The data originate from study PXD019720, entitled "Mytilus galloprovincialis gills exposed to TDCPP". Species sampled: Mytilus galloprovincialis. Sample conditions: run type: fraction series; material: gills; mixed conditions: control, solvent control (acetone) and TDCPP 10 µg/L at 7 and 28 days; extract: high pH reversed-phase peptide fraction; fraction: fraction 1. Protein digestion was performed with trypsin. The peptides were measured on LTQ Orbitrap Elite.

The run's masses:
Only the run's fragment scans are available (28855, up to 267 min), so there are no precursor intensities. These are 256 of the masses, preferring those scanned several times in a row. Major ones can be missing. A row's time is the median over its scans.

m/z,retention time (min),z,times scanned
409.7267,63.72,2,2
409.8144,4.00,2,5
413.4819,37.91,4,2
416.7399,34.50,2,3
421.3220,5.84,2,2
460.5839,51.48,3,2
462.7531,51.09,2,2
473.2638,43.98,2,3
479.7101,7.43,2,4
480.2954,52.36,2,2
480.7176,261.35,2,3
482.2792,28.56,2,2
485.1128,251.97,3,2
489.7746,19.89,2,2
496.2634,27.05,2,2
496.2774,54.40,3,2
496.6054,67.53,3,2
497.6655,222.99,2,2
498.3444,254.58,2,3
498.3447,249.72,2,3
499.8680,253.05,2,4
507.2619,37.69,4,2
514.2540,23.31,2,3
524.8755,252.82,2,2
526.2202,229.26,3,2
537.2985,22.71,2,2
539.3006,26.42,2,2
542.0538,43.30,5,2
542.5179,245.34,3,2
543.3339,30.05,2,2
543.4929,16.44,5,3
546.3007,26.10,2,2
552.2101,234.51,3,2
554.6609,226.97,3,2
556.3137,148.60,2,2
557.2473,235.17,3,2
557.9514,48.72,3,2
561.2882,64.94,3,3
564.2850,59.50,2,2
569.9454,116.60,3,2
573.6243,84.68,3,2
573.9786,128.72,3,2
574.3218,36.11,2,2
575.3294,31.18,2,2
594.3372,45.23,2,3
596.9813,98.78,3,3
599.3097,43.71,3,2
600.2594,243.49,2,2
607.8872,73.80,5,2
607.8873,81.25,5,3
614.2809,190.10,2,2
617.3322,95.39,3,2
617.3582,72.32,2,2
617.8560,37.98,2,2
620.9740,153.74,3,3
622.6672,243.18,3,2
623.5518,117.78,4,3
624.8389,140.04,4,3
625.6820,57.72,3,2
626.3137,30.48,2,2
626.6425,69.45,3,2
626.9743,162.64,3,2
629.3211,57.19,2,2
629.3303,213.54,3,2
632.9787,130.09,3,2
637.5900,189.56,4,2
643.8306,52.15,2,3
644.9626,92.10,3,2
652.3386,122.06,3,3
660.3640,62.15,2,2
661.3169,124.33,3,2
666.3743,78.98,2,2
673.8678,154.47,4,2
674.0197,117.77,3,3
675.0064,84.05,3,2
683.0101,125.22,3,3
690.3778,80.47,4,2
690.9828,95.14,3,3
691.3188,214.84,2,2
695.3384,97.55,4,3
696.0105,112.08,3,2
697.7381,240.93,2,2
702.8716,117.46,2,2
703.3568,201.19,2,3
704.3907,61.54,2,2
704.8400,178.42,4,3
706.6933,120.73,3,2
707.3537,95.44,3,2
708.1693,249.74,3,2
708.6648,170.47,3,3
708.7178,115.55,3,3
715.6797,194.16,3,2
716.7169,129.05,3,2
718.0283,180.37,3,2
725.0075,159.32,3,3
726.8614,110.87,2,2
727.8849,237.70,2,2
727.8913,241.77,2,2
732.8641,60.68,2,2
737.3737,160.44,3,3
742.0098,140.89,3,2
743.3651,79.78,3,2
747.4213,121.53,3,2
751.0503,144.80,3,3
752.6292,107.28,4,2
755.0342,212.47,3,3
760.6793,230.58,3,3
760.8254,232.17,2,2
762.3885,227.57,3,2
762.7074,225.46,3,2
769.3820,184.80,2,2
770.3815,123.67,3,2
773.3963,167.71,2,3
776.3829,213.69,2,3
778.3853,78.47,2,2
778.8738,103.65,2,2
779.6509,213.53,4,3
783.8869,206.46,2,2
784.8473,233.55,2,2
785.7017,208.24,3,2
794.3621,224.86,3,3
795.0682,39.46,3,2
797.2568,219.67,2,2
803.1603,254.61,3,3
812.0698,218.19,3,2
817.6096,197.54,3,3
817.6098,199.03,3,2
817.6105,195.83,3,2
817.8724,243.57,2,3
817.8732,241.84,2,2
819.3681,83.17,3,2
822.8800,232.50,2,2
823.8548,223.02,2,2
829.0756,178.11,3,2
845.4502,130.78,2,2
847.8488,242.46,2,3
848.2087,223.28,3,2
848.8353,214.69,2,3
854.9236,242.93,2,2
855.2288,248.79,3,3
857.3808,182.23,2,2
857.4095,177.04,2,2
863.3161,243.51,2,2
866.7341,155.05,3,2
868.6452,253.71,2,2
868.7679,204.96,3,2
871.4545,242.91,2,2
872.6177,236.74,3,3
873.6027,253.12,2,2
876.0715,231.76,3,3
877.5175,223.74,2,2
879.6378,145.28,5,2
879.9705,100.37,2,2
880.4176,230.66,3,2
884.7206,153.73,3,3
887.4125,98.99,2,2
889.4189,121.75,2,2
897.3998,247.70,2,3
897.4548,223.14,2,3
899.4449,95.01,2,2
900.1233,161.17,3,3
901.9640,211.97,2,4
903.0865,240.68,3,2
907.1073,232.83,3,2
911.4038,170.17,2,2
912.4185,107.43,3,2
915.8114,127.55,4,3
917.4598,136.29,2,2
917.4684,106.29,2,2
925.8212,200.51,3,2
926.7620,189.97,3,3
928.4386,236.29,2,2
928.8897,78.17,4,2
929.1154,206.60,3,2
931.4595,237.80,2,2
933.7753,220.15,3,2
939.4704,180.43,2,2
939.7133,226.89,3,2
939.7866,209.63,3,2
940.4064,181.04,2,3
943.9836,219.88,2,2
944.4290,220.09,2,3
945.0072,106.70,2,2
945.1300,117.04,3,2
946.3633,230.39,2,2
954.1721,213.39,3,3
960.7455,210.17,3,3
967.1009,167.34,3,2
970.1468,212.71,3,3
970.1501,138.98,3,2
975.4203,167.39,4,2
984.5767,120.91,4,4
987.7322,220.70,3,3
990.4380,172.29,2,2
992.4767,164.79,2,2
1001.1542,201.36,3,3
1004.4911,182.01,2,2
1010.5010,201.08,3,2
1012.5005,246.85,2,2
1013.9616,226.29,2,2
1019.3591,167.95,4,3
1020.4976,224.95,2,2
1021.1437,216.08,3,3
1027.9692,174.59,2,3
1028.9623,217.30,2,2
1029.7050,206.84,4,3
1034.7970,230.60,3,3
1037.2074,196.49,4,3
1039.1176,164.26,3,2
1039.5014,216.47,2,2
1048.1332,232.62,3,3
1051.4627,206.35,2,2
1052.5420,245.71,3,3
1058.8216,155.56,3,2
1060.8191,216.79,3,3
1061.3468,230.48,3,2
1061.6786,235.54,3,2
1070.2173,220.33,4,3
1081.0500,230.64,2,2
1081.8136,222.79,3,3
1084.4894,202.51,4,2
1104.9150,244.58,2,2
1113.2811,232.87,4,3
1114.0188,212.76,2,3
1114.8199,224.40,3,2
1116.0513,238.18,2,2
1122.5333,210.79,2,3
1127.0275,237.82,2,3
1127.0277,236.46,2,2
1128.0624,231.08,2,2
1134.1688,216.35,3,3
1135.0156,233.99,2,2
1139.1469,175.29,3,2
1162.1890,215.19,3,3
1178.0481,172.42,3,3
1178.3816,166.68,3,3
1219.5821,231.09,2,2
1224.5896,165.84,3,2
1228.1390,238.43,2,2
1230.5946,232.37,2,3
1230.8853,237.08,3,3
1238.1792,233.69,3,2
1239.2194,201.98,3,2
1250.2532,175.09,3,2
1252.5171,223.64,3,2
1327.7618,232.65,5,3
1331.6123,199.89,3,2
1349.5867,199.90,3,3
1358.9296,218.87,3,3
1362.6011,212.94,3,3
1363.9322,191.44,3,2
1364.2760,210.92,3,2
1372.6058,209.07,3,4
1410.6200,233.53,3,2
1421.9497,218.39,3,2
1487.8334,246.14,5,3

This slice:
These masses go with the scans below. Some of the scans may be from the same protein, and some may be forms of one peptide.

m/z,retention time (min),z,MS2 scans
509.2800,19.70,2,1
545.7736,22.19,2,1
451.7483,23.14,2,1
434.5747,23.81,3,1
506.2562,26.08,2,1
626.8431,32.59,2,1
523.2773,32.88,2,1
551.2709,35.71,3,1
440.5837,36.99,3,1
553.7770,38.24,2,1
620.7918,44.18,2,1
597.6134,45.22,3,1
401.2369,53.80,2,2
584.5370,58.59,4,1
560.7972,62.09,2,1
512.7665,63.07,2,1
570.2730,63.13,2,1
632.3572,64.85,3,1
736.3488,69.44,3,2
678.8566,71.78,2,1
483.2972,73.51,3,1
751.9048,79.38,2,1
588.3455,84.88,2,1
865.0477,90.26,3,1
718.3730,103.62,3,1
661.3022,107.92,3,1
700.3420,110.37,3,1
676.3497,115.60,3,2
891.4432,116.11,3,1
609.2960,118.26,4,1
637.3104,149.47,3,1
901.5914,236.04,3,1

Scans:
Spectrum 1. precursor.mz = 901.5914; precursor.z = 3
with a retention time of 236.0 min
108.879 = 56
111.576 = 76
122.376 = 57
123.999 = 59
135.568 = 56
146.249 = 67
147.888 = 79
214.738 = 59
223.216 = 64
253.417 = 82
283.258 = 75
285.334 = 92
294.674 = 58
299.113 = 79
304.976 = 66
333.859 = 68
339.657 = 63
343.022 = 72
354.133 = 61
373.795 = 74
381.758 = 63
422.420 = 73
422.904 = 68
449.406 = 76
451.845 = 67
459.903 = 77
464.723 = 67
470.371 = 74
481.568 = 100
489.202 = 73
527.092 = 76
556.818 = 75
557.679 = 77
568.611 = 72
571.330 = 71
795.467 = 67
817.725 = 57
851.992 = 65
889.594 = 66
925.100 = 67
Labelled peaks: none
First choice: no confident match

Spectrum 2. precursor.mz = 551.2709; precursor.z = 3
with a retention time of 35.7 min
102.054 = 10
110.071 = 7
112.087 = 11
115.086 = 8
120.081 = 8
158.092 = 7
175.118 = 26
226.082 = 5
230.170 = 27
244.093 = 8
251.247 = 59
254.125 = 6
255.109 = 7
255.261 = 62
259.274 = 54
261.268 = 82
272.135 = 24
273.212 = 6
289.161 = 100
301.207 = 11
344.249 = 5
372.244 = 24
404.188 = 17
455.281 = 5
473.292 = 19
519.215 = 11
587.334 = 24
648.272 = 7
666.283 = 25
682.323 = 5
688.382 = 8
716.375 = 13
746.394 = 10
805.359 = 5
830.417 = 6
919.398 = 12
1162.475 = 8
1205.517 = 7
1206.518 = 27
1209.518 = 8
Labelled peaks:
* 175.118 = y1
* 289.161 = y2
* 404.188 = y3
* 519.215 = y4
* 666.283 = y5
* 301.207 = b1
* 372.244 = b2
* 473.292 = b3
* 587.334 = b4
* 716.375 = b5
* 830.417 = b6
* 682.323 = b10++
* 158.092 = y1-NH3
* 272.135 = y2-NH3
* 648.272 = y5-H2O
* 805.359 = y6-NH3
* 919.398 = y7-NH3
* 1162.475 = y9-NH3
* 455.281 = b3-H2O
* 273.212 = a1
* 344.249 = a2
* 688.382 = a5
* 226.082 = int. NE-H2O
* 244.093 = int. NE
* 102.054 = imm E
* 112.087 = imm R-NH3
* 120.081 = imm F
* 230.170 = tag ion
First choice: (tmt)-AATNENRFDDNR
Est. probability: 99%

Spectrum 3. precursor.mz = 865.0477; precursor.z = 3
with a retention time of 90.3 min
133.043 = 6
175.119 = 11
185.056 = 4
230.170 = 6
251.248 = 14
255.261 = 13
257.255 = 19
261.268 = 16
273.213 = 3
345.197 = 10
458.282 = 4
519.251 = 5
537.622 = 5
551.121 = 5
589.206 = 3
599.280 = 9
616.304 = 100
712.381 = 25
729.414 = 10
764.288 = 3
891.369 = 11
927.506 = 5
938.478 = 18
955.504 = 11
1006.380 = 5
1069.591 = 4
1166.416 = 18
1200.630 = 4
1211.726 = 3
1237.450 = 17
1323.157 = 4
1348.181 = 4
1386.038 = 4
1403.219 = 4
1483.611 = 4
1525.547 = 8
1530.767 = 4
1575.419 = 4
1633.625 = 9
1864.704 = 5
Labelled peaks:
* 175.119 = y1
* 519.251 = y5
* 616.304 = y6
* 891.369 = y8
* 1006.380 = y9
* 1166.416 = y10
* 1237.450 = y11
* 1525.547 = y13
* 1864.704 = y16
* 345.197 = b1
* 458.282 = b2
* 729.414 = b4
* 955.504 = b6
* 599.280 = y6-NH3
* 712.381 = b4-NH3
* 938.478 = b6-NH3
* 927.506 = a6
* 551.121 = int. C(cam)DC(cam)D
* 133.043 = imm C(cam)
* 230.170 = tag ion
First choice: (tmt)-DIRDPEIC(cam)QAC(cam)DC(cam)DPAGSER
Est. probability: 99%

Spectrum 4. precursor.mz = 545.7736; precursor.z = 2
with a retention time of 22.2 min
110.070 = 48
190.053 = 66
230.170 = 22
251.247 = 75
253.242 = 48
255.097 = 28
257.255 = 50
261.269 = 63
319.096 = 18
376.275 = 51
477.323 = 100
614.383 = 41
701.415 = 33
Labelled peaks:
* 376.275 = y1
* 477.323 = y2
* 614.383 = y3
* 701.415 = y4
* 190.053 = b1
* 319.096 = b2
* 255.097 = b2-CH4SO
* 110.070 = imm H
* 230.170 = tag ion
First choice: (ac)-M(ox)EASHTK(tmt)
Est. probability: 99%

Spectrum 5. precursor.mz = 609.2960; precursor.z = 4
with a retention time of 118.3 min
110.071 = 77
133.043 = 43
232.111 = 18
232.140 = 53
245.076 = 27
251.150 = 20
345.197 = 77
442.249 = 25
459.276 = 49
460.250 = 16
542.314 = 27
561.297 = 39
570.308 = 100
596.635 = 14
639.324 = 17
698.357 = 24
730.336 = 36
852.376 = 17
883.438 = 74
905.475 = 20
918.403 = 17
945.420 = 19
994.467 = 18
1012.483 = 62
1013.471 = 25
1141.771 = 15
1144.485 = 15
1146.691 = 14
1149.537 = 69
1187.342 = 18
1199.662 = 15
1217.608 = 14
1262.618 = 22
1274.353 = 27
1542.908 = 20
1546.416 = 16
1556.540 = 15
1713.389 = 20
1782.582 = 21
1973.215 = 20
Labelled peaks:
* 232.140 = y2
* 460.250 = y4
* 561.297 = y5
* 698.357 = y6
* 883.438 = y8
* 1012.483 = y9
* 1149.537 = y10
* 1262.618 = y11
* 345.197 = b1
* 442.249 = b2
* 570.308 = b3
* 730.336 = b4
* 994.467 = y9-H2O
* 542.314 = a3
* 245.076 = int. DE
* 251.150 = int. LH
* 110.071 = imm H
* 133.043 = imm C(cam)
First choice: (tmt)-DPQC(cam)VDEVLHEGQHTIDGR
Est. probability: 99%

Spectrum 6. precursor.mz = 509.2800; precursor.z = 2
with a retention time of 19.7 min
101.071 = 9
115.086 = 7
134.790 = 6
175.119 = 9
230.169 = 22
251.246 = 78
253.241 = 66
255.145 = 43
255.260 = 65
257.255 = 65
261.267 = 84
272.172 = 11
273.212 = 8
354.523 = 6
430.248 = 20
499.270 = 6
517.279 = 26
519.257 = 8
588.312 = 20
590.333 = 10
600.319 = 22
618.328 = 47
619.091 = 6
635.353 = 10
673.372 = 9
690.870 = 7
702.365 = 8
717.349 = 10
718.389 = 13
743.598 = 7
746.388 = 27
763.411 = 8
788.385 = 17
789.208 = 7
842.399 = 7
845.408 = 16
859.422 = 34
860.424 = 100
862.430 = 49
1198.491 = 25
Labelled peaks:
* 175.119 = y1
* 272.172 = y2
* 588.312 = y5
* 717.349 = y6
* 430.248 = b2
* 517.279 = b3
* 618.328 = b4
* 746.388 = b5
* 255.145 = y2-NH3
* 499.270 = b3-H2O
* 600.319 = b4-H2O
* 273.212 = a1
* 590.333 = a4
* 718.389 = a5
* 101.071 = imm Q
* 230.169 = tag ion
First choice: (tmt)-AESTQPR
Est. probability: 99%

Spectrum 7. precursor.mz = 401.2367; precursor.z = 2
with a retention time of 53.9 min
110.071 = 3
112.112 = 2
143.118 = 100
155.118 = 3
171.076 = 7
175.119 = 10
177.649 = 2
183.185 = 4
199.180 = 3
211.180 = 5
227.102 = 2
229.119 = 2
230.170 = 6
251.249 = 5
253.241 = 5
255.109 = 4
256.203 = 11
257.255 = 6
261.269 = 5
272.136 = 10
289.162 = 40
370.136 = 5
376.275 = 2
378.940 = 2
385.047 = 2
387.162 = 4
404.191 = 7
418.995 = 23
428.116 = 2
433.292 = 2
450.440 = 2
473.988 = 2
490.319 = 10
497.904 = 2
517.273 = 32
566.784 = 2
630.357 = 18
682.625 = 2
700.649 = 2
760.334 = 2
Labelled peaks: none
First choice: no peptide assigned

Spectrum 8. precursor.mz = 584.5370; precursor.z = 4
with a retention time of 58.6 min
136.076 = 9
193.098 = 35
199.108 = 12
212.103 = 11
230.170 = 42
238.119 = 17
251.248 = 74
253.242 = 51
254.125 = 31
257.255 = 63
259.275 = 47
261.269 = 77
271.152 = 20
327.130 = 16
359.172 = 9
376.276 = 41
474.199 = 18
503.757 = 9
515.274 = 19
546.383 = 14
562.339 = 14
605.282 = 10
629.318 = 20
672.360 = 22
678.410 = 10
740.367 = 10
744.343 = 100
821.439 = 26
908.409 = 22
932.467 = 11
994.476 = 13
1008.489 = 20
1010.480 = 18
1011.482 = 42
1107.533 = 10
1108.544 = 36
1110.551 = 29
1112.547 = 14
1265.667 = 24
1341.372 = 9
Labelled peaks:
* 376.276 = y1
* 1265.667 = y8
* 271.152 = b2
* 515.274 = b4
* 629.318 = b5
* 744.343 = b6
* 678.410 = y3-NH3
* 254.125 = b2-NH3
* 327.130 = int. NDP
* 359.172 = int. PFN
* 474.199 = int. PFND
* 136.076 = imm Y
* 230.170 = tag ion
First choice: NRPFNDPNDPESEQYRK(tmt)
Est. probability: 90%

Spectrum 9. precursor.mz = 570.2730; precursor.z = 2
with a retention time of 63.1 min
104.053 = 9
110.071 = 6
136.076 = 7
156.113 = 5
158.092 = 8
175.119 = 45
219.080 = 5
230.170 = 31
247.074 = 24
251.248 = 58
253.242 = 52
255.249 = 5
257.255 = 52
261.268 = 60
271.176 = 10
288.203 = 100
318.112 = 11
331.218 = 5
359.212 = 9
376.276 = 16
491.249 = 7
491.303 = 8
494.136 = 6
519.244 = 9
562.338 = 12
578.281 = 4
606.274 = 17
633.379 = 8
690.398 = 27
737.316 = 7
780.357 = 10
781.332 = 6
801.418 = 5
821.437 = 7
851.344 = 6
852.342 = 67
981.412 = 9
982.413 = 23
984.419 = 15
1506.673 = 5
Labelled peaks:
* 175.119 = y1
* 288.203 = y2
* 781.332 = y6
* 359.212 = b1
* 519.244 = b2
* 606.274 = b3
* 737.316 = b4
* 852.342 = b5
* 158.092 = y1-NH3
* 271.176 = y2-NH3
* 331.218 = a1
* 491.249 = a2
* 578.281 = a3
* 494.136 = int. C(cam)SMD
* 104.053 = imm M
* 230.170 = tag ion
First choice: (tmt)-EC(cam)SMDIR
Est. probability: 99%

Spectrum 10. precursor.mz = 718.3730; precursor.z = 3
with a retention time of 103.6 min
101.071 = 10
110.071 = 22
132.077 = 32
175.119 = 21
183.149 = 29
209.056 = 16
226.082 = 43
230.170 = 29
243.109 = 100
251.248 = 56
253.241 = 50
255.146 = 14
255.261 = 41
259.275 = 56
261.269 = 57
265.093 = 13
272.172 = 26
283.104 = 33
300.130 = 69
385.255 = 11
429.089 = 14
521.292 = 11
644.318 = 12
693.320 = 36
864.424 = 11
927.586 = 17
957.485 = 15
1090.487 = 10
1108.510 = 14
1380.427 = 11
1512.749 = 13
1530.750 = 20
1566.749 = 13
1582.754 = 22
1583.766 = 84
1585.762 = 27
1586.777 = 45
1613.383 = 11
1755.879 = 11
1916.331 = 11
Labelled peaks:
* 175.119 = y1
* 272.172 = y2
* 385.255 = y3
* 927.586 = y6
* 1530.750 = y11
* 243.109 = b2
* 300.130 = b3
* 1583.766 = b12
* 255.146 = y2-NH3
* 1512.749 = y11-H2O
* 226.082 = b2-NH3
* 283.104 = b3-NH3
* 1566.749 = b12-NH3
* 101.071 = imm Q
* 230.170 = tag ion
First choice: NQGLPLEDDEDK(tmt)NALPR
Est. probability: 99%

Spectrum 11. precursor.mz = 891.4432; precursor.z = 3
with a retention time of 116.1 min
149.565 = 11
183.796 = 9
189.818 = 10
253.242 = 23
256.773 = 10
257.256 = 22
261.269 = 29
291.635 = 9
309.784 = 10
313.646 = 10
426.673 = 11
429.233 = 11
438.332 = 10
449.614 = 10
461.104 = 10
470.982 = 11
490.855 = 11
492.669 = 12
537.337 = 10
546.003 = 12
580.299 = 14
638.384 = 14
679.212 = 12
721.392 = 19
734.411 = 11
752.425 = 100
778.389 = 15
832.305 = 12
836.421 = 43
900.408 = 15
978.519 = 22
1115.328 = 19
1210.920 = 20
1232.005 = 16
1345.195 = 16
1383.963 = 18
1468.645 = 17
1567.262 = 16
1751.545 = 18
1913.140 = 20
Labelled peaks:
* 721.392 = y4
* 836.421 = y5
* 1468.645 = y10
* 537.337 = b3
* 638.384 = b4
* 752.425 = b5
* 978.519 = b7
* 734.411 = b5-H2O
First choice: (tmt)-HAVTNPEILDEC(cam)DIDDETK(tmt)
Est. probability: 90%

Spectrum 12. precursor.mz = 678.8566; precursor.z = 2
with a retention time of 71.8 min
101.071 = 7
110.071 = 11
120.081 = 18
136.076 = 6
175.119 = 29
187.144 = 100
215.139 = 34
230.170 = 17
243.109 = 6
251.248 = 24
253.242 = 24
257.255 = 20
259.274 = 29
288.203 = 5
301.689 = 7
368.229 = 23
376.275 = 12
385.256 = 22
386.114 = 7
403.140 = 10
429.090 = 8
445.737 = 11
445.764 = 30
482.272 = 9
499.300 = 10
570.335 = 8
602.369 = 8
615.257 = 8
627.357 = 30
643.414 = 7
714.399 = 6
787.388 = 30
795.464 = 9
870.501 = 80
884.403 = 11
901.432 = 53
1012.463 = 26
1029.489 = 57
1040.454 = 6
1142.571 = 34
Labelled peaks:
* 175.119 = y1
* 288.203 = y2
* 385.256 = y3
* 499.300 = y4
* 627.357 = y6
* 901.432 = y8
* 1029.489 = y9
* 1142.571 = y10
* 215.139 = b2
* 368.229 = y3-NH3
* 482.272 = y4-NH3
* 884.403 = y8-NH3
* 1012.463 = y9-NH3
* 187.144 = a2
* 243.109 = int. QN
* 403.140 = int. QNC(cam)
* 101.071 = imm Q
First choice: TLIQNC(cam)GANPIR
Est. probability: 99%

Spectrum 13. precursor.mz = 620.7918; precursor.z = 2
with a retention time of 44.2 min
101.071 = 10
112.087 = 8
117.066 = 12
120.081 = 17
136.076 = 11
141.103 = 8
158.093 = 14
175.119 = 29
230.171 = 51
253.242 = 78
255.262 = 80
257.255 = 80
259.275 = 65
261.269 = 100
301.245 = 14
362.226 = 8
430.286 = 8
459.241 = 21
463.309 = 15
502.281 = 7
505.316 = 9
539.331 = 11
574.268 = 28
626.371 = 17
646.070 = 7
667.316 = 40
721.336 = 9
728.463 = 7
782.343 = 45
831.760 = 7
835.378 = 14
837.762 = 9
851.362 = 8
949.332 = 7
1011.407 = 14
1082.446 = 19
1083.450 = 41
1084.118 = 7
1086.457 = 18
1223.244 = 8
Labelled peaks:
* 175.119 = y1
* 667.316 = y7
* 782.343 = y8
* 459.241 = b3
* 574.268 = b4
* 721.336 = b5
* 835.378 = b7
* 158.093 = y1-NH3
* 112.087 = imm R-NH3
* 120.081 = imm F
* 230.171 = tag ion
First choice: (tmt)-GGN(deam)DFGGSGSR
Est. probability: 98%

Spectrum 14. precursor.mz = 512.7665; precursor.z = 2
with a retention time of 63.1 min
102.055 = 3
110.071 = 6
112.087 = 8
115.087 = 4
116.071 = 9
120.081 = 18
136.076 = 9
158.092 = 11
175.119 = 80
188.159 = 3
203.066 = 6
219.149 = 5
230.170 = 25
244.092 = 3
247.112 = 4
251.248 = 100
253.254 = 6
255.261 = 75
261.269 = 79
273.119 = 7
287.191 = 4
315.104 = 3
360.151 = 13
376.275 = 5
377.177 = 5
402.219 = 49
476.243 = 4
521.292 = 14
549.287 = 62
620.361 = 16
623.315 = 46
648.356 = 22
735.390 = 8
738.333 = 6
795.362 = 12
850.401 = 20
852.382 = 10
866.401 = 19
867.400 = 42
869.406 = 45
Labelled peaks:
* 175.119 = y1
* 377.177 = y3
* 476.243 = y4
* 623.315 = y5
* 738.333 = y6
* 287.191 = b1
* 402.219 = b2
* 549.287 = b3
* 648.356 = b4
* 735.390 = b5
* 850.401 = b6
* 158.092 = y1-NH3
* 273.119 = y2-NH3
* 360.151 = y3-NH3
* 521.292 = a3
* 620.361 = a4
* 203.066 = int. SD
* 112.087 = imm R-NH3
* 120.081 = imm F
* 230.170 = tag ion
First choice: (tmt)-GDFVSDR
Est. probability: 99%

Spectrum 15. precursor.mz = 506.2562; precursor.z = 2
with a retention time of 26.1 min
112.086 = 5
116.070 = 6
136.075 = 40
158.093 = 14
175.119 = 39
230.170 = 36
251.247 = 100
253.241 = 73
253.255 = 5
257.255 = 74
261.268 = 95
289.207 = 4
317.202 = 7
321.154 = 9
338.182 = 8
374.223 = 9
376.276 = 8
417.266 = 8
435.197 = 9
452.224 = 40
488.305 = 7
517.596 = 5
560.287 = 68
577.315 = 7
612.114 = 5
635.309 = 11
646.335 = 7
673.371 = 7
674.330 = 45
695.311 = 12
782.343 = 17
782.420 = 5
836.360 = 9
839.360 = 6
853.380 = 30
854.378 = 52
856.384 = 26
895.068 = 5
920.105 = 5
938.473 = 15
Labelled peaks:
* 175.119 = y1
* 338.182 = y2
* 452.224 = y3
* 695.311 = y6
* 317.202 = b1
* 374.223 = b2
* 560.287 = b4
* 674.330 = b5
* 158.093 = y1-NH3
* 321.154 = y2-NH3
* 435.197 = y3-NH3
* 289.207 = a1
* 417.266 = a3
* 646.335 = a5
* 112.086 = imm R-NH3
* 136.075 = imm Y
* 230.170 = tag ion
First choice: (tmt)-SGADNYR
Est. probability: 80%

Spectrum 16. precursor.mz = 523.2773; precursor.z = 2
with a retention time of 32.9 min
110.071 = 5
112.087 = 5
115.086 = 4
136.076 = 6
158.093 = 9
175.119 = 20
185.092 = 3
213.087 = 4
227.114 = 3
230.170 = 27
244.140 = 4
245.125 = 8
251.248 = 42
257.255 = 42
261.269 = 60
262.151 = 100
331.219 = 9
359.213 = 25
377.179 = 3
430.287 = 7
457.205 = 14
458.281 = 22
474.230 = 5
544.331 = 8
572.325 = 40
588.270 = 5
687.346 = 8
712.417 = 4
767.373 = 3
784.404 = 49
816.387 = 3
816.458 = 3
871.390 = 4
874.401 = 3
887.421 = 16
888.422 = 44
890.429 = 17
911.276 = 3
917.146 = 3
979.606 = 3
Labelled peaks:
* 175.119 = y1
* 262.151 = y2
* 377.179 = y3
* 474.230 = y4
* 588.270 = y5
* 687.346 = y6
* 359.213 = b1
* 458.281 = b2
* 572.325 = b3
* 784.404 = b5
* 158.093 = y1-NH3
* 244.140 = y2-H2O
* 245.125 = y2-NH3
* 457.205 = y4-NH3
* 767.373 = b5-NH3
* 331.219 = a1
* 430.287 = a2
* 544.331 = a3
* 185.092 = int. PD-CO
* 213.087 = int. PD
* 112.087 = imm R-NH3
* 230.170 = tag ion
First choice: (tmt)-EVNPDSR
Est. probability: 99%

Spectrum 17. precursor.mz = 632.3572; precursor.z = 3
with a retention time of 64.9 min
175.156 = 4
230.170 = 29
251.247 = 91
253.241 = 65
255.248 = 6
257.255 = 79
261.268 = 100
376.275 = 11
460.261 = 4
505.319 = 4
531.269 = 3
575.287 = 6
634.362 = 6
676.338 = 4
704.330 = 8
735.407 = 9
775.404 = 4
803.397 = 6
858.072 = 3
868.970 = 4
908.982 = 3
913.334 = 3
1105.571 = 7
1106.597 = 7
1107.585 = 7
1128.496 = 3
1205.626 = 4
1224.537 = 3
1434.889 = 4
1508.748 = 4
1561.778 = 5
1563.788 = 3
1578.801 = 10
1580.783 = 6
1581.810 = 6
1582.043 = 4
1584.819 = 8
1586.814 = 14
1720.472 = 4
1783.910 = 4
Labelled peaks:
* 376.275 = y1
* 505.319 = y2
* 634.362 = y3
* 735.407 = y4
* 460.261 = b2
* 575.287 = b3
* 704.330 = b4
* 803.397 = b5
* 676.338 = a4
* 775.404 = a5
* 230.170 = tag ion
First choice: (tmt)-TEDEVK(tmt)TEEK(tmt)
Est. probability: 90%

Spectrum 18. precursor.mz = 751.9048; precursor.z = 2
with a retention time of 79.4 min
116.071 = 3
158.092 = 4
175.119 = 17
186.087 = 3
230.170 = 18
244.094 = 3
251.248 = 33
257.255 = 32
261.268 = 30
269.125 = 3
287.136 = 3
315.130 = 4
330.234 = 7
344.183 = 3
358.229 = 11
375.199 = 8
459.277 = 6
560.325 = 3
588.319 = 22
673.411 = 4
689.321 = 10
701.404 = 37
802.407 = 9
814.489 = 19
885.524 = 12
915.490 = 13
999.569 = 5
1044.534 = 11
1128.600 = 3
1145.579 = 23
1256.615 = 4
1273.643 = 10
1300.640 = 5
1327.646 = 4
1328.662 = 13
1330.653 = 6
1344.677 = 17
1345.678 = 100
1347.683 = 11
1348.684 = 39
Labelled peaks:
* 175.119 = y1
* 375.199 = y3
* 689.321 = y6
* 802.407 = y7
* 915.490 = y8
* 1044.534 = y9
* 1145.579 = y10
* 358.229 = b1
* 459.277 = b2
* 588.319 = b3
* 701.404 = b4
* 814.489 = b5
* 885.524 = b6
* 999.569 = b7
* 158.092 = y1-NH3
* 287.136 = y2-NH3
* 330.234 = a1
* 560.325 = a3
* 673.411 = a4
* 315.130 = int. ANE
* 344.183 = int. TEL
* 230.170 = tag ion
First choice: (tmt)-QTELIANEAER
Est. probability: 99%

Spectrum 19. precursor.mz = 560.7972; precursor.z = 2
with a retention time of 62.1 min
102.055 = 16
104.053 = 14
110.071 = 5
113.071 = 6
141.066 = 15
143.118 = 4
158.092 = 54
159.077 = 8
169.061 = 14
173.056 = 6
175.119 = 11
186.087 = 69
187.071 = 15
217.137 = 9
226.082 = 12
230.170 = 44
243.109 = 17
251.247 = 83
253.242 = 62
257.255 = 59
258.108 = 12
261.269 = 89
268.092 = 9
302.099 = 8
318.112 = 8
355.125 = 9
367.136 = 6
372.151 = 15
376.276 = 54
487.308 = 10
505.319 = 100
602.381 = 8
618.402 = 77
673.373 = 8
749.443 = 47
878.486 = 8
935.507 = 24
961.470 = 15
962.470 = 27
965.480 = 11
Labelled peaks:
* 376.276 = y1
* 505.319 = y2
* 618.402 = y3
* 749.443 = y4
* 878.486 = y5
* 935.507 = y6
* 186.087 = b2
* 243.109 = b3
* 372.151 = b4
* 487.308 = y2-H2O
* 169.061 = b2-NH3
* 226.082 = b3-NH3
* 355.125 = b4-NH3
* 158.092 = a2
* 159.077 = int. GE-CO
* 187.071 = int. GE
* 258.108 = int. AGE
* 318.112 = int. GEM
* 102.055 = imm E
* 104.053 = imm M
* 230.170 = tag ion
First choice: NAGEMIEK(tmt)
Est. probability: 99%

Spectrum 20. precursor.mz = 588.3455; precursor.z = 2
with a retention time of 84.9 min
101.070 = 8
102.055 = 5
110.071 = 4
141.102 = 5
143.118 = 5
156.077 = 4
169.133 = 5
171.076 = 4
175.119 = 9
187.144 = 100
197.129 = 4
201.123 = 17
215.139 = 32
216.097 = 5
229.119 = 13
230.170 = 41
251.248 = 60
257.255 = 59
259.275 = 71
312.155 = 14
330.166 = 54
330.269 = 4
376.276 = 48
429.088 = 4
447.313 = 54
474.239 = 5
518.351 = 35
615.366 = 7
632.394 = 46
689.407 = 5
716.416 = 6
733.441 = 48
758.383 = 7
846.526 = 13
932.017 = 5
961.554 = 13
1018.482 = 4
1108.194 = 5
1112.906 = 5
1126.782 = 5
Labelled peaks:
* 376.276 = y1
* 447.313 = y2
* 518.351 = y3
* 632.394 = y4
* 733.441 = y5
* 846.526 = y6
* 961.554 = y7
* 215.139 = b2
* 330.166 = b3
* 615.366 = y4-NH3
* 716.416 = y5-NH3
* 197.129 = b2-H2O
* 312.155 = b3-H2O
* 187.144 = a2
* 201.123 = int. LD-CO
* 216.097 = int. TN
* 229.119 = int. LD
* 230.170 = tag ion
First choice: TLDLTNAAK(tmt)
Est. probability: 99%

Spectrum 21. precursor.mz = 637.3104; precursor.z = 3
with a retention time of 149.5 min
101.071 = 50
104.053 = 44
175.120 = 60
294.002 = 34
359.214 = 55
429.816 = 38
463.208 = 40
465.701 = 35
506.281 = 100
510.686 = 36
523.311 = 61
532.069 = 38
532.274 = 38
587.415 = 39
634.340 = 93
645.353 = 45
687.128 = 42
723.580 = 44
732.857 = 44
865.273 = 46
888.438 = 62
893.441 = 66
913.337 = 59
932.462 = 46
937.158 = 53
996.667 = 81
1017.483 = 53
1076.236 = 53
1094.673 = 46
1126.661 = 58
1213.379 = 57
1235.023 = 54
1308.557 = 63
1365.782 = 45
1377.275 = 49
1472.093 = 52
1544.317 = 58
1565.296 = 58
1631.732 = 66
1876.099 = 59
Labelled peaks:
* 175.120 = y1
* 532.274 = y4
* 645.353 = y5
* 888.438 = y7
* 1017.483 = y8
* 359.214 = b1
* 506.281 = b2
* 634.340 = b3
* 893.441 = b5
* 101.071 = imm Q
* 104.053 = imm M
First choice: (tmt)-EFQQMEENLDEIR
Est. probability: 99%

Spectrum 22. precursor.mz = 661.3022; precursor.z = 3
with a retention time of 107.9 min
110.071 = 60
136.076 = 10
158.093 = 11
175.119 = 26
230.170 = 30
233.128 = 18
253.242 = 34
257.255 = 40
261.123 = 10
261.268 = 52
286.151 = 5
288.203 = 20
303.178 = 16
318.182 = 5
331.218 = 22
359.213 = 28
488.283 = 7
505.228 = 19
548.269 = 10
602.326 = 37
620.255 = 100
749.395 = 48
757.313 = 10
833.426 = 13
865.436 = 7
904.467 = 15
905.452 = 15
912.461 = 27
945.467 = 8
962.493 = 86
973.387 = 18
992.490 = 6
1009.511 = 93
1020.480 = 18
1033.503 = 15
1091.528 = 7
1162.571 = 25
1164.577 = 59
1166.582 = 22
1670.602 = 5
Labelled peaks:
* 175.119 = y1
* 303.178 = y3
* 602.326 = y6
* 749.395 = y7
* 912.461 = y8
* 1009.511 = y9
* 505.228 = b2
* 620.255 = b3
* 757.313 = b4
* 973.387 = b6
* 158.093 = y1-NH3
* 286.151 = y3-NH3
* 992.490 = y9-NH3
* 233.128 = int. PY-CO
* 261.123 = int. PY
* 318.182 = int. FGL
* 110.071 = imm H
* 136.076 = imm Y
* 230.170 = tag ion
First choice: (tmt)-C(cam)DDHTDPYFGLEAGR
Est. probability: 99%

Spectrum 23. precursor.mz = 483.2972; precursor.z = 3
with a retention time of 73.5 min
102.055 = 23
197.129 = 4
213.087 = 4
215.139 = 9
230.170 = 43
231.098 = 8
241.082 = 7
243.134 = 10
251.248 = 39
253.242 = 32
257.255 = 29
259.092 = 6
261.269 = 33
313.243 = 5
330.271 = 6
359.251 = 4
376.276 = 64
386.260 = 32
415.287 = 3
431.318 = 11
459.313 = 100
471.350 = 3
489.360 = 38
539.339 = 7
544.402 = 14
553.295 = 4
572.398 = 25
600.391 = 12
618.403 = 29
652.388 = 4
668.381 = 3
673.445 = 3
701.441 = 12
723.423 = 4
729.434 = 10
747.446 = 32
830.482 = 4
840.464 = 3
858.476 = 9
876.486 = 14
Labelled peaks:
* 376.276 = y1
* 489.360 = y2
* 618.403 = y3
* 747.446 = y4
* 701.441 = b5
* 830.482 = b6
* 359.251 = y1-NH3
* 471.350 = y2-H2O
* 600.391 = y3-H2O
* 729.434 = y4-H2O
* 673.445 = a5
* 102.055 = imm E
* 230.170 = tag ion
First choice: (tmt)-SSALLEELK(tmt)
Est. probability: 85%

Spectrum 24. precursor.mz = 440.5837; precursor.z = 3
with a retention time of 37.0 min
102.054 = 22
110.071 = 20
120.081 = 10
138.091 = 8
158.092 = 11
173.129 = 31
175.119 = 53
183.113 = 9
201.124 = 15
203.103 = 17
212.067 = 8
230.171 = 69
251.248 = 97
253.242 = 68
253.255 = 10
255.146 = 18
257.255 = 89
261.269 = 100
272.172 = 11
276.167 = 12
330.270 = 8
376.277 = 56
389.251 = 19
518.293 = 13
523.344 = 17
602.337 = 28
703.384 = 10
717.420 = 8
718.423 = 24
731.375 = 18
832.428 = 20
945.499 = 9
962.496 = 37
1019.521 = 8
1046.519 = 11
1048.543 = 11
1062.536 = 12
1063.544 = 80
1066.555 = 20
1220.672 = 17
Labelled peaks: none
First choice: no peptide assigned

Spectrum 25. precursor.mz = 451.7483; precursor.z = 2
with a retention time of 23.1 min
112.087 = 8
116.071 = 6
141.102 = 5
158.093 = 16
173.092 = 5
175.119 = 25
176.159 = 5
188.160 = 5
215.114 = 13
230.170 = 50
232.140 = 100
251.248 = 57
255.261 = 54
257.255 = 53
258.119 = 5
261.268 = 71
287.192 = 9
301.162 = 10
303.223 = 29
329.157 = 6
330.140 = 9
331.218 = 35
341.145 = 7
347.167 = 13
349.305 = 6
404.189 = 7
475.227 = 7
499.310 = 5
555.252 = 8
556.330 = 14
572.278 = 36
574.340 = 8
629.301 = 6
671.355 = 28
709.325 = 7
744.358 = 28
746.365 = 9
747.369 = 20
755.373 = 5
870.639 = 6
Labelled peaks:
* 175.119 = y1
* 232.140 = y2
* 347.167 = y3
* 404.189 = y4
* 475.227 = y5
* 572.278 = y6
* 331.218 = b1
* 499.310 = b3
* 556.330 = b4
* 671.355 = b5
* 158.093 = y1-NH3
* 215.114 = y2-NH3
* 329.157 = y3-H2O
* 330.140 = y3-NH3
* 555.252 = y6-NH3
* 303.223 = a1
* 341.145 = int. PAGN(deam)
* 112.087 = imm R-NH3
* 230.170 = tag ion
First choice: (tmt)-TPAGN(deam)GR
Est. probability: 99%

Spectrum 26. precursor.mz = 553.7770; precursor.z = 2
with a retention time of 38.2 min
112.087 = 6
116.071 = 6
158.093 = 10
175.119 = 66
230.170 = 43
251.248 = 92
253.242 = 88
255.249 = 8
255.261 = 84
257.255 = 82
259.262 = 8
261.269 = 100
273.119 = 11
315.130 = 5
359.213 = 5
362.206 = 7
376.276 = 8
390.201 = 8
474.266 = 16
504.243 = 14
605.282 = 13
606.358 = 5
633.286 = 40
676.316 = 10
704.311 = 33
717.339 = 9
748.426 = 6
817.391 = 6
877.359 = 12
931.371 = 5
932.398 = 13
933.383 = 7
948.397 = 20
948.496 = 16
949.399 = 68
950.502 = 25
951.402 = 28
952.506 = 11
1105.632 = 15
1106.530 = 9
Labelled peaks:
* 175.119 = y1
* 474.266 = y4
* 390.201 = b1
* 504.243 = b2
* 633.286 = b3
* 158.093 = y1-NH3
* 273.119 = y2-NH3
* 362.206 = a1
* 315.130 = int. NEA
* 112.087 = imm R-NH3
* 230.170 = tag ion
First choice: (tmt)-C(cam)NEALDR
Est. probability: 98%

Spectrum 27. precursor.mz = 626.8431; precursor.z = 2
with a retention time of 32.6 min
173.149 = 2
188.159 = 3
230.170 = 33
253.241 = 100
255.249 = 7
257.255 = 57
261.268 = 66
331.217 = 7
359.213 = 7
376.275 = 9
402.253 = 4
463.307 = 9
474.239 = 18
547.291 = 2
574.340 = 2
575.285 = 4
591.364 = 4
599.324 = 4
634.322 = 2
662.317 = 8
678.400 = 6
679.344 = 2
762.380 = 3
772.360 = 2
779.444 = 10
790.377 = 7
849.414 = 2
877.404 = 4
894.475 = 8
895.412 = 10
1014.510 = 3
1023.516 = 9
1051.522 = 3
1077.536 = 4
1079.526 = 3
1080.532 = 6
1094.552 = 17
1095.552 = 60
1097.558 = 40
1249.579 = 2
Labelled peaks:
* 376.275 = y1
* 463.307 = y2
* 591.364 = y3
* 678.400 = y4
* 779.444 = y5
* 894.475 = y6
* 359.213 = b1
* 474.239 = b2
* 575.285 = b3
* 662.317 = b4
* 790.377 = b5
* 877.404 = b6
* 574.340 = y3-NH3
* 772.360 = b5-H2O
* 331.217 = a1
* 547.291 = a3
* 634.322 = a4
* 762.380 = a5
* 849.414 = a6
* 230.170 = tag ion
First choice: (tmt)-EDTSQSK(tmt)
Est. probability: 70%
Lower-ranked matches: (tmt)-EDTQSSK(tmt) [5%]

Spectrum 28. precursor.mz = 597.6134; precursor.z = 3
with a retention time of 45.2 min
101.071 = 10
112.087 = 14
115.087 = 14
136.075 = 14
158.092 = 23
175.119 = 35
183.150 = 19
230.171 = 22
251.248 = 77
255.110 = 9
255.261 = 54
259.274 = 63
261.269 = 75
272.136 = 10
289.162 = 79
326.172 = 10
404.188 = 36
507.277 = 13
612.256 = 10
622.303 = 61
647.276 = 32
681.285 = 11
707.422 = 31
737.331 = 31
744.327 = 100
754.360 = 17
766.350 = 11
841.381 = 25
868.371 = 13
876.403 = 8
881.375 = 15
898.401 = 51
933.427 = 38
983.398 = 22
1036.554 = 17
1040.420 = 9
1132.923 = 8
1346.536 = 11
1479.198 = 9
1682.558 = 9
Labelled peaks:
* 175.119 = y1
* 289.162 = y3
* 404.188 = y4
* 647.276 = y7
* 744.327 = y8
* 841.381 = y9
* 898.401 = y10
* 507.277 = b3
* 622.303 = b4
* 737.331 = b5
* 158.092 = y1-NH3
* 272.136 = y3-NH3
* 881.375 = y10-NH3
* 876.403 = b6-NH3
* 933.427 = b7-NH3
* 112.087 = imm R-NH3
* 136.075 = imm Y
* 230.171 = tag ion
First choice: (tmt)-GGYDDRGPPGADDGGR
Est. probability: 99%

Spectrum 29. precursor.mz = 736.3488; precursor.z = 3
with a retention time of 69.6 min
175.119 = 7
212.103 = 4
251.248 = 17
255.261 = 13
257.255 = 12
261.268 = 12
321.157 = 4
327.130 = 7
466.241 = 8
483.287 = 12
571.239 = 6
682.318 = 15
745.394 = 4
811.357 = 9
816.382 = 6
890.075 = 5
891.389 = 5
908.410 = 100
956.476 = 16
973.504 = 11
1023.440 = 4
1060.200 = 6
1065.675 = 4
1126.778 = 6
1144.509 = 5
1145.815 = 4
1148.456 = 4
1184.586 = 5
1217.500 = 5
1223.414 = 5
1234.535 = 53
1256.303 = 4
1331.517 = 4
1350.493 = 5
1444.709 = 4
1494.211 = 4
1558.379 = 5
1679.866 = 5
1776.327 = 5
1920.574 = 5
Labelled peaks:
* 175.119 = y1
* 466.241 = y3
* 682.318 = y5
* 811.357 = y6
* 908.410 = y7
* 1023.440 = y8
* 1234.535 = y10
* 973.504 = b6
* 321.157 = y2-NH3
* 891.389 = y7-NH3
* 1217.500 = y10-NH3
* 483.287 = b2-NH3
* 956.476 = b6-NH3
* 212.103 = int. PN
* 327.130 = int. NDP
* 571.239 = int. PESEQ
First choice: (tmt)-NRPFNDPNDPESEQYR
Est. probability: 90%

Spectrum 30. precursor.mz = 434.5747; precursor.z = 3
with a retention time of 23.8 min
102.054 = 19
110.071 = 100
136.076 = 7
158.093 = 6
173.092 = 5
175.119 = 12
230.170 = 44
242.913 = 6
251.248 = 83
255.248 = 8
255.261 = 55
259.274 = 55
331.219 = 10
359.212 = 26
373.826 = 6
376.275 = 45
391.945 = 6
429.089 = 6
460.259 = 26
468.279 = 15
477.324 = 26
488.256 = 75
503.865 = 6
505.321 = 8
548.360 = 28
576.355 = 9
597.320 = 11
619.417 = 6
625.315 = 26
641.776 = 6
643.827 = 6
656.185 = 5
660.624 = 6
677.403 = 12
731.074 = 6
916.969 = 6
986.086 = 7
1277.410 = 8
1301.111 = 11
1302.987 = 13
Labelled peaks:
* 376.275 = y1
* 477.324 = y2
* 548.360 = y3
* 677.403 = y4
* 359.212 = b1
* 488.256 = b2
* 625.315 = b3
* 331.219 = a1
* 460.259 = a2
* 597.320 = a3
* 173.092 = int. AT
* 102.054 = imm E
* 110.071 = imm H
* 230.170 = tag ion
First choice: (tmt)-EEHEATK(tmt)
Est. probability: 95%

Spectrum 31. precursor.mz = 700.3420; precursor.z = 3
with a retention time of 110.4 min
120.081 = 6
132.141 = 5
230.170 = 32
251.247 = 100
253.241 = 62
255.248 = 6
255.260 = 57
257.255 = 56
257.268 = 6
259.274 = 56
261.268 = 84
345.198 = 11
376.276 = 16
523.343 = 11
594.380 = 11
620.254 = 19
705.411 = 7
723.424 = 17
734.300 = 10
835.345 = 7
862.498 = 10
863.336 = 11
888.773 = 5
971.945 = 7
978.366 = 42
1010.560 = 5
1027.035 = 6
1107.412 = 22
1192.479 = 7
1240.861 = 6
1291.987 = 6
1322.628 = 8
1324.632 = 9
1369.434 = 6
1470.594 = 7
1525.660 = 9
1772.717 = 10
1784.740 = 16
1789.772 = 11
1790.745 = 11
Labelled peaks:
* 376.276 = y1
* 523.343 = y2
* 594.380 = y3
* 723.424 = y4
* 345.198 = b1
* 620.254 = b3
* 734.300 = b4
* 863.336 = b5
* 978.366 = b6
* 1107.412 = b7
* 705.411 = y4-H2O
* 862.498 = y5-NH3
* 835.345 = a5
* 120.081 = imm F
* 230.170 = tag ion
First choice: (tmt)-DC(cam)DNEDELREAFK(tmt)
Est. probability: 99%

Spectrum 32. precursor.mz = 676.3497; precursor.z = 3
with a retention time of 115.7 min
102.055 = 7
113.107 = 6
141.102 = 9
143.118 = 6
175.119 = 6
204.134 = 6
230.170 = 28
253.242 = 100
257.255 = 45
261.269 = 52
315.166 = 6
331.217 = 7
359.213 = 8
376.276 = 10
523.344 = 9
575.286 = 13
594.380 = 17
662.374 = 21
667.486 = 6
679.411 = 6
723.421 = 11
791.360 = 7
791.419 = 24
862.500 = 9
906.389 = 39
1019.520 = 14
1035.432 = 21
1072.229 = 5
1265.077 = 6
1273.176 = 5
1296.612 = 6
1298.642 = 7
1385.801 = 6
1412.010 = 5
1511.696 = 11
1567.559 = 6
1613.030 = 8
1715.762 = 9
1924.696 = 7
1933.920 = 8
Labelled peaks:
* 376.276 = y1
* 523.344 = y2
* 594.380 = y3
* 723.421 = y4
* 359.213 = b1
* 575.286 = b3
* 791.360 = b5
* 906.389 = b6
* 1035.432 = b7
* 862.500 = y5-NH3
* 331.217 = a1
* 102.055 = imm E
* 230.170 = tag ion
First choice: (tmt)-ETDSEDELREAFK(tmt)
Est. probability: 99%

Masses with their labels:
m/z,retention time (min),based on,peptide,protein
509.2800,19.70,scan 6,(tmt)-AESTQPR,14-3-3 protein epsilon (A0A8B6CCD5)
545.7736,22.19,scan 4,(ac)-M(ox)EASHTK(tmt),Calcium-transporting ATPase (A0A8B6G4E0)
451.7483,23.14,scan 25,(tmt)-TPAGN(deam)GR,Golgi apparatus protein 1 (A0A8B6HJY5)
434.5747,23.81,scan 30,(tmt)-EEHEATK(tmt),Cilia- and flagella-associated protein 45 (A0A8B6EZW6)
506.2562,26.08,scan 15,(tmt)-SGADNYR (uncertain),"Coiled-coil domain-containing protein 170 (A0A8B6BSQ3), if the peptide is right"
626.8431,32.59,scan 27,(tmt)-EDTSQSK(tmt) (uncertain),-
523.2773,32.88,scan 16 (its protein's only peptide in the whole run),(tmt)-EVNPDSR,18 kDa Sin3-associated polypeptide (A0A8B6EMH5) (rests on one peptide)
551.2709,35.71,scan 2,(tmt)-AATNENRFDDNR,Uncharacterized protein (A0A8B6CNY4)
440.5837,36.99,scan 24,no label,-
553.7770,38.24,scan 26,(tmt)-C(cam)NEALDR,Tubulin polymerization-promoting protein family member 3 (A0A8B6EIH5)
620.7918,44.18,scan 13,(tmt)-GGN(deam)DFGGSGSR,Nucleolin (A0A8B6CDF0)
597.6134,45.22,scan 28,(tmt)-GGYDDRGPPGADDGGR,Translation initiation factor 4B (A0A8B6EXI2)
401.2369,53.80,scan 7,no label,-
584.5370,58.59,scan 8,NRPFNDPNDPESEQYRK(tmt),Heterogeneous nuclear ribonucleoprotein A1/A3 (A0A8B6D225)
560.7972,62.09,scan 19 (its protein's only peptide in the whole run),NAGEMIEK(tmt),ATP synthase subunit gamma (A0A8B6GU32) (rests on one peptide)
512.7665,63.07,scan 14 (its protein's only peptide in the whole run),(tmt)-GDFVSDR,carbonyl reductase (NADPH) (A0A8B6HLT3) (rests on one peptide)
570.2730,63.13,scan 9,(tmt)-EC(cam)SMDIR,Golgi apparatus protein 1 (A0A8B6HJY5)
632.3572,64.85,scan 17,(tmt)-TEDEVK(tmt)TEEK(tmt),Nucleolin (A0A8B6CDF0)
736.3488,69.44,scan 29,(tmt)-NRPFNDPNDPESEQYR,Heterogeneous nuclear ribonucleoprotein A1/A3 (A0A8B6D225)
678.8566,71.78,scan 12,TLIQNC(cam)GANPIR,T-complex protein 1 subunit gamma (A0A8B6E7D7)
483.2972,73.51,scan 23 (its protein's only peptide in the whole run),(tmt)-SSALLEELK(tmt),SH3 domain-containing protein (A0A8B6F8G5) (rests on one peptide)
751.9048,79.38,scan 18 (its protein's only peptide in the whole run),(tmt)-QTELIANEAER,Tropomyosin (A0A8B6F9D9) (rests on one peptide)
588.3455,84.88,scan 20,TLDLTNAAK(tmt),Tubulin polymerization-promoting protein family member 3 (A0A8B6EIH5)
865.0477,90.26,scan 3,(tmt)-DIRDPEIC(cam)QAC(cam)DC(cam)DPAGSER,"Laminin, beta 1 (A0A8B6D042)"
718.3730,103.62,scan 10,NQGLPLEDDEDK(tmt)NALPR,DUF4455 domain-containing protein (A0A8B6C920)
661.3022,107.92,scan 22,(tmt)-C(cam)DDHTDPYFGLEAGR,"Laminin, beta 1 (A0A8B6D042)"
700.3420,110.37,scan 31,(tmt)-DC(cam)DNEDELREAFK(tmt),Sulfhydryl light chain (A0A8B6FVU8)
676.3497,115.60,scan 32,(tmt)-ETDSEDELREAFK(tmt),a variant or close relative of Sulfhydryl light chain (A0A8B6FVU8)
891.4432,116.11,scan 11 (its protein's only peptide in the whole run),(tmt)-HAVTNPEILDEC(cam)DIDDETK(tmt),Eukaryotic translation initiation factor 2 subunit 1 (A0A8B6DKW8) (rests on one peptide)
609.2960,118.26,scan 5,(tmt)-DPQC(cam)VDEVLHEGQHTIDGR,RNA-binding protein Musashi (A0A8B6D2Y9)
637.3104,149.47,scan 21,(tmt)-EFQQMEENLDEIR,"Laminin, beta 1 (A0A8B6D042)"
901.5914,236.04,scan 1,no label,-

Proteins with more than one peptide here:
- Scans 3, 21 and 22: 3 peptides of Laminin, beta 1 (MGAL_10B068290, A0A8B6D042). These scans cover residues 384-403, 407-421 and 1202-1214 of its 1761 residues.
- Scans 8 and 29: 2 peptides of Heterogeneous nuclear ribonucleoprotein A1/A3 (MGAL_10B015944, A0A8B6D225). These scans cover residues 23-39 of its 355 residues.
- Scans 9 and 25: 2 peptides of Golgi apparatus protein 1 (MGAL_10B091160, A0A8B6HJY5). These scans cover residues 319-325 and 944-950 of its 1202 residues.
- Scans 13 and 17: 2 peptides of Nucleolin (MGAL_10B010794, A0A8B6CDF0). These scans cover residues 41-50 and 614-624 of its 837 residues.
- Scans 20 and 26: 2 peptides of Tubulin polymerization-promoting protein family member 3 (MGAL_10B070910, A0A8B6EIH5). These scans cover residues 69-84 of its 179 residues.
- Scans 31 and 32: 2 peptides of Sulfhydryl light chain (MGAL_10B062531, A0A8B6FVU8) or of its close relatives.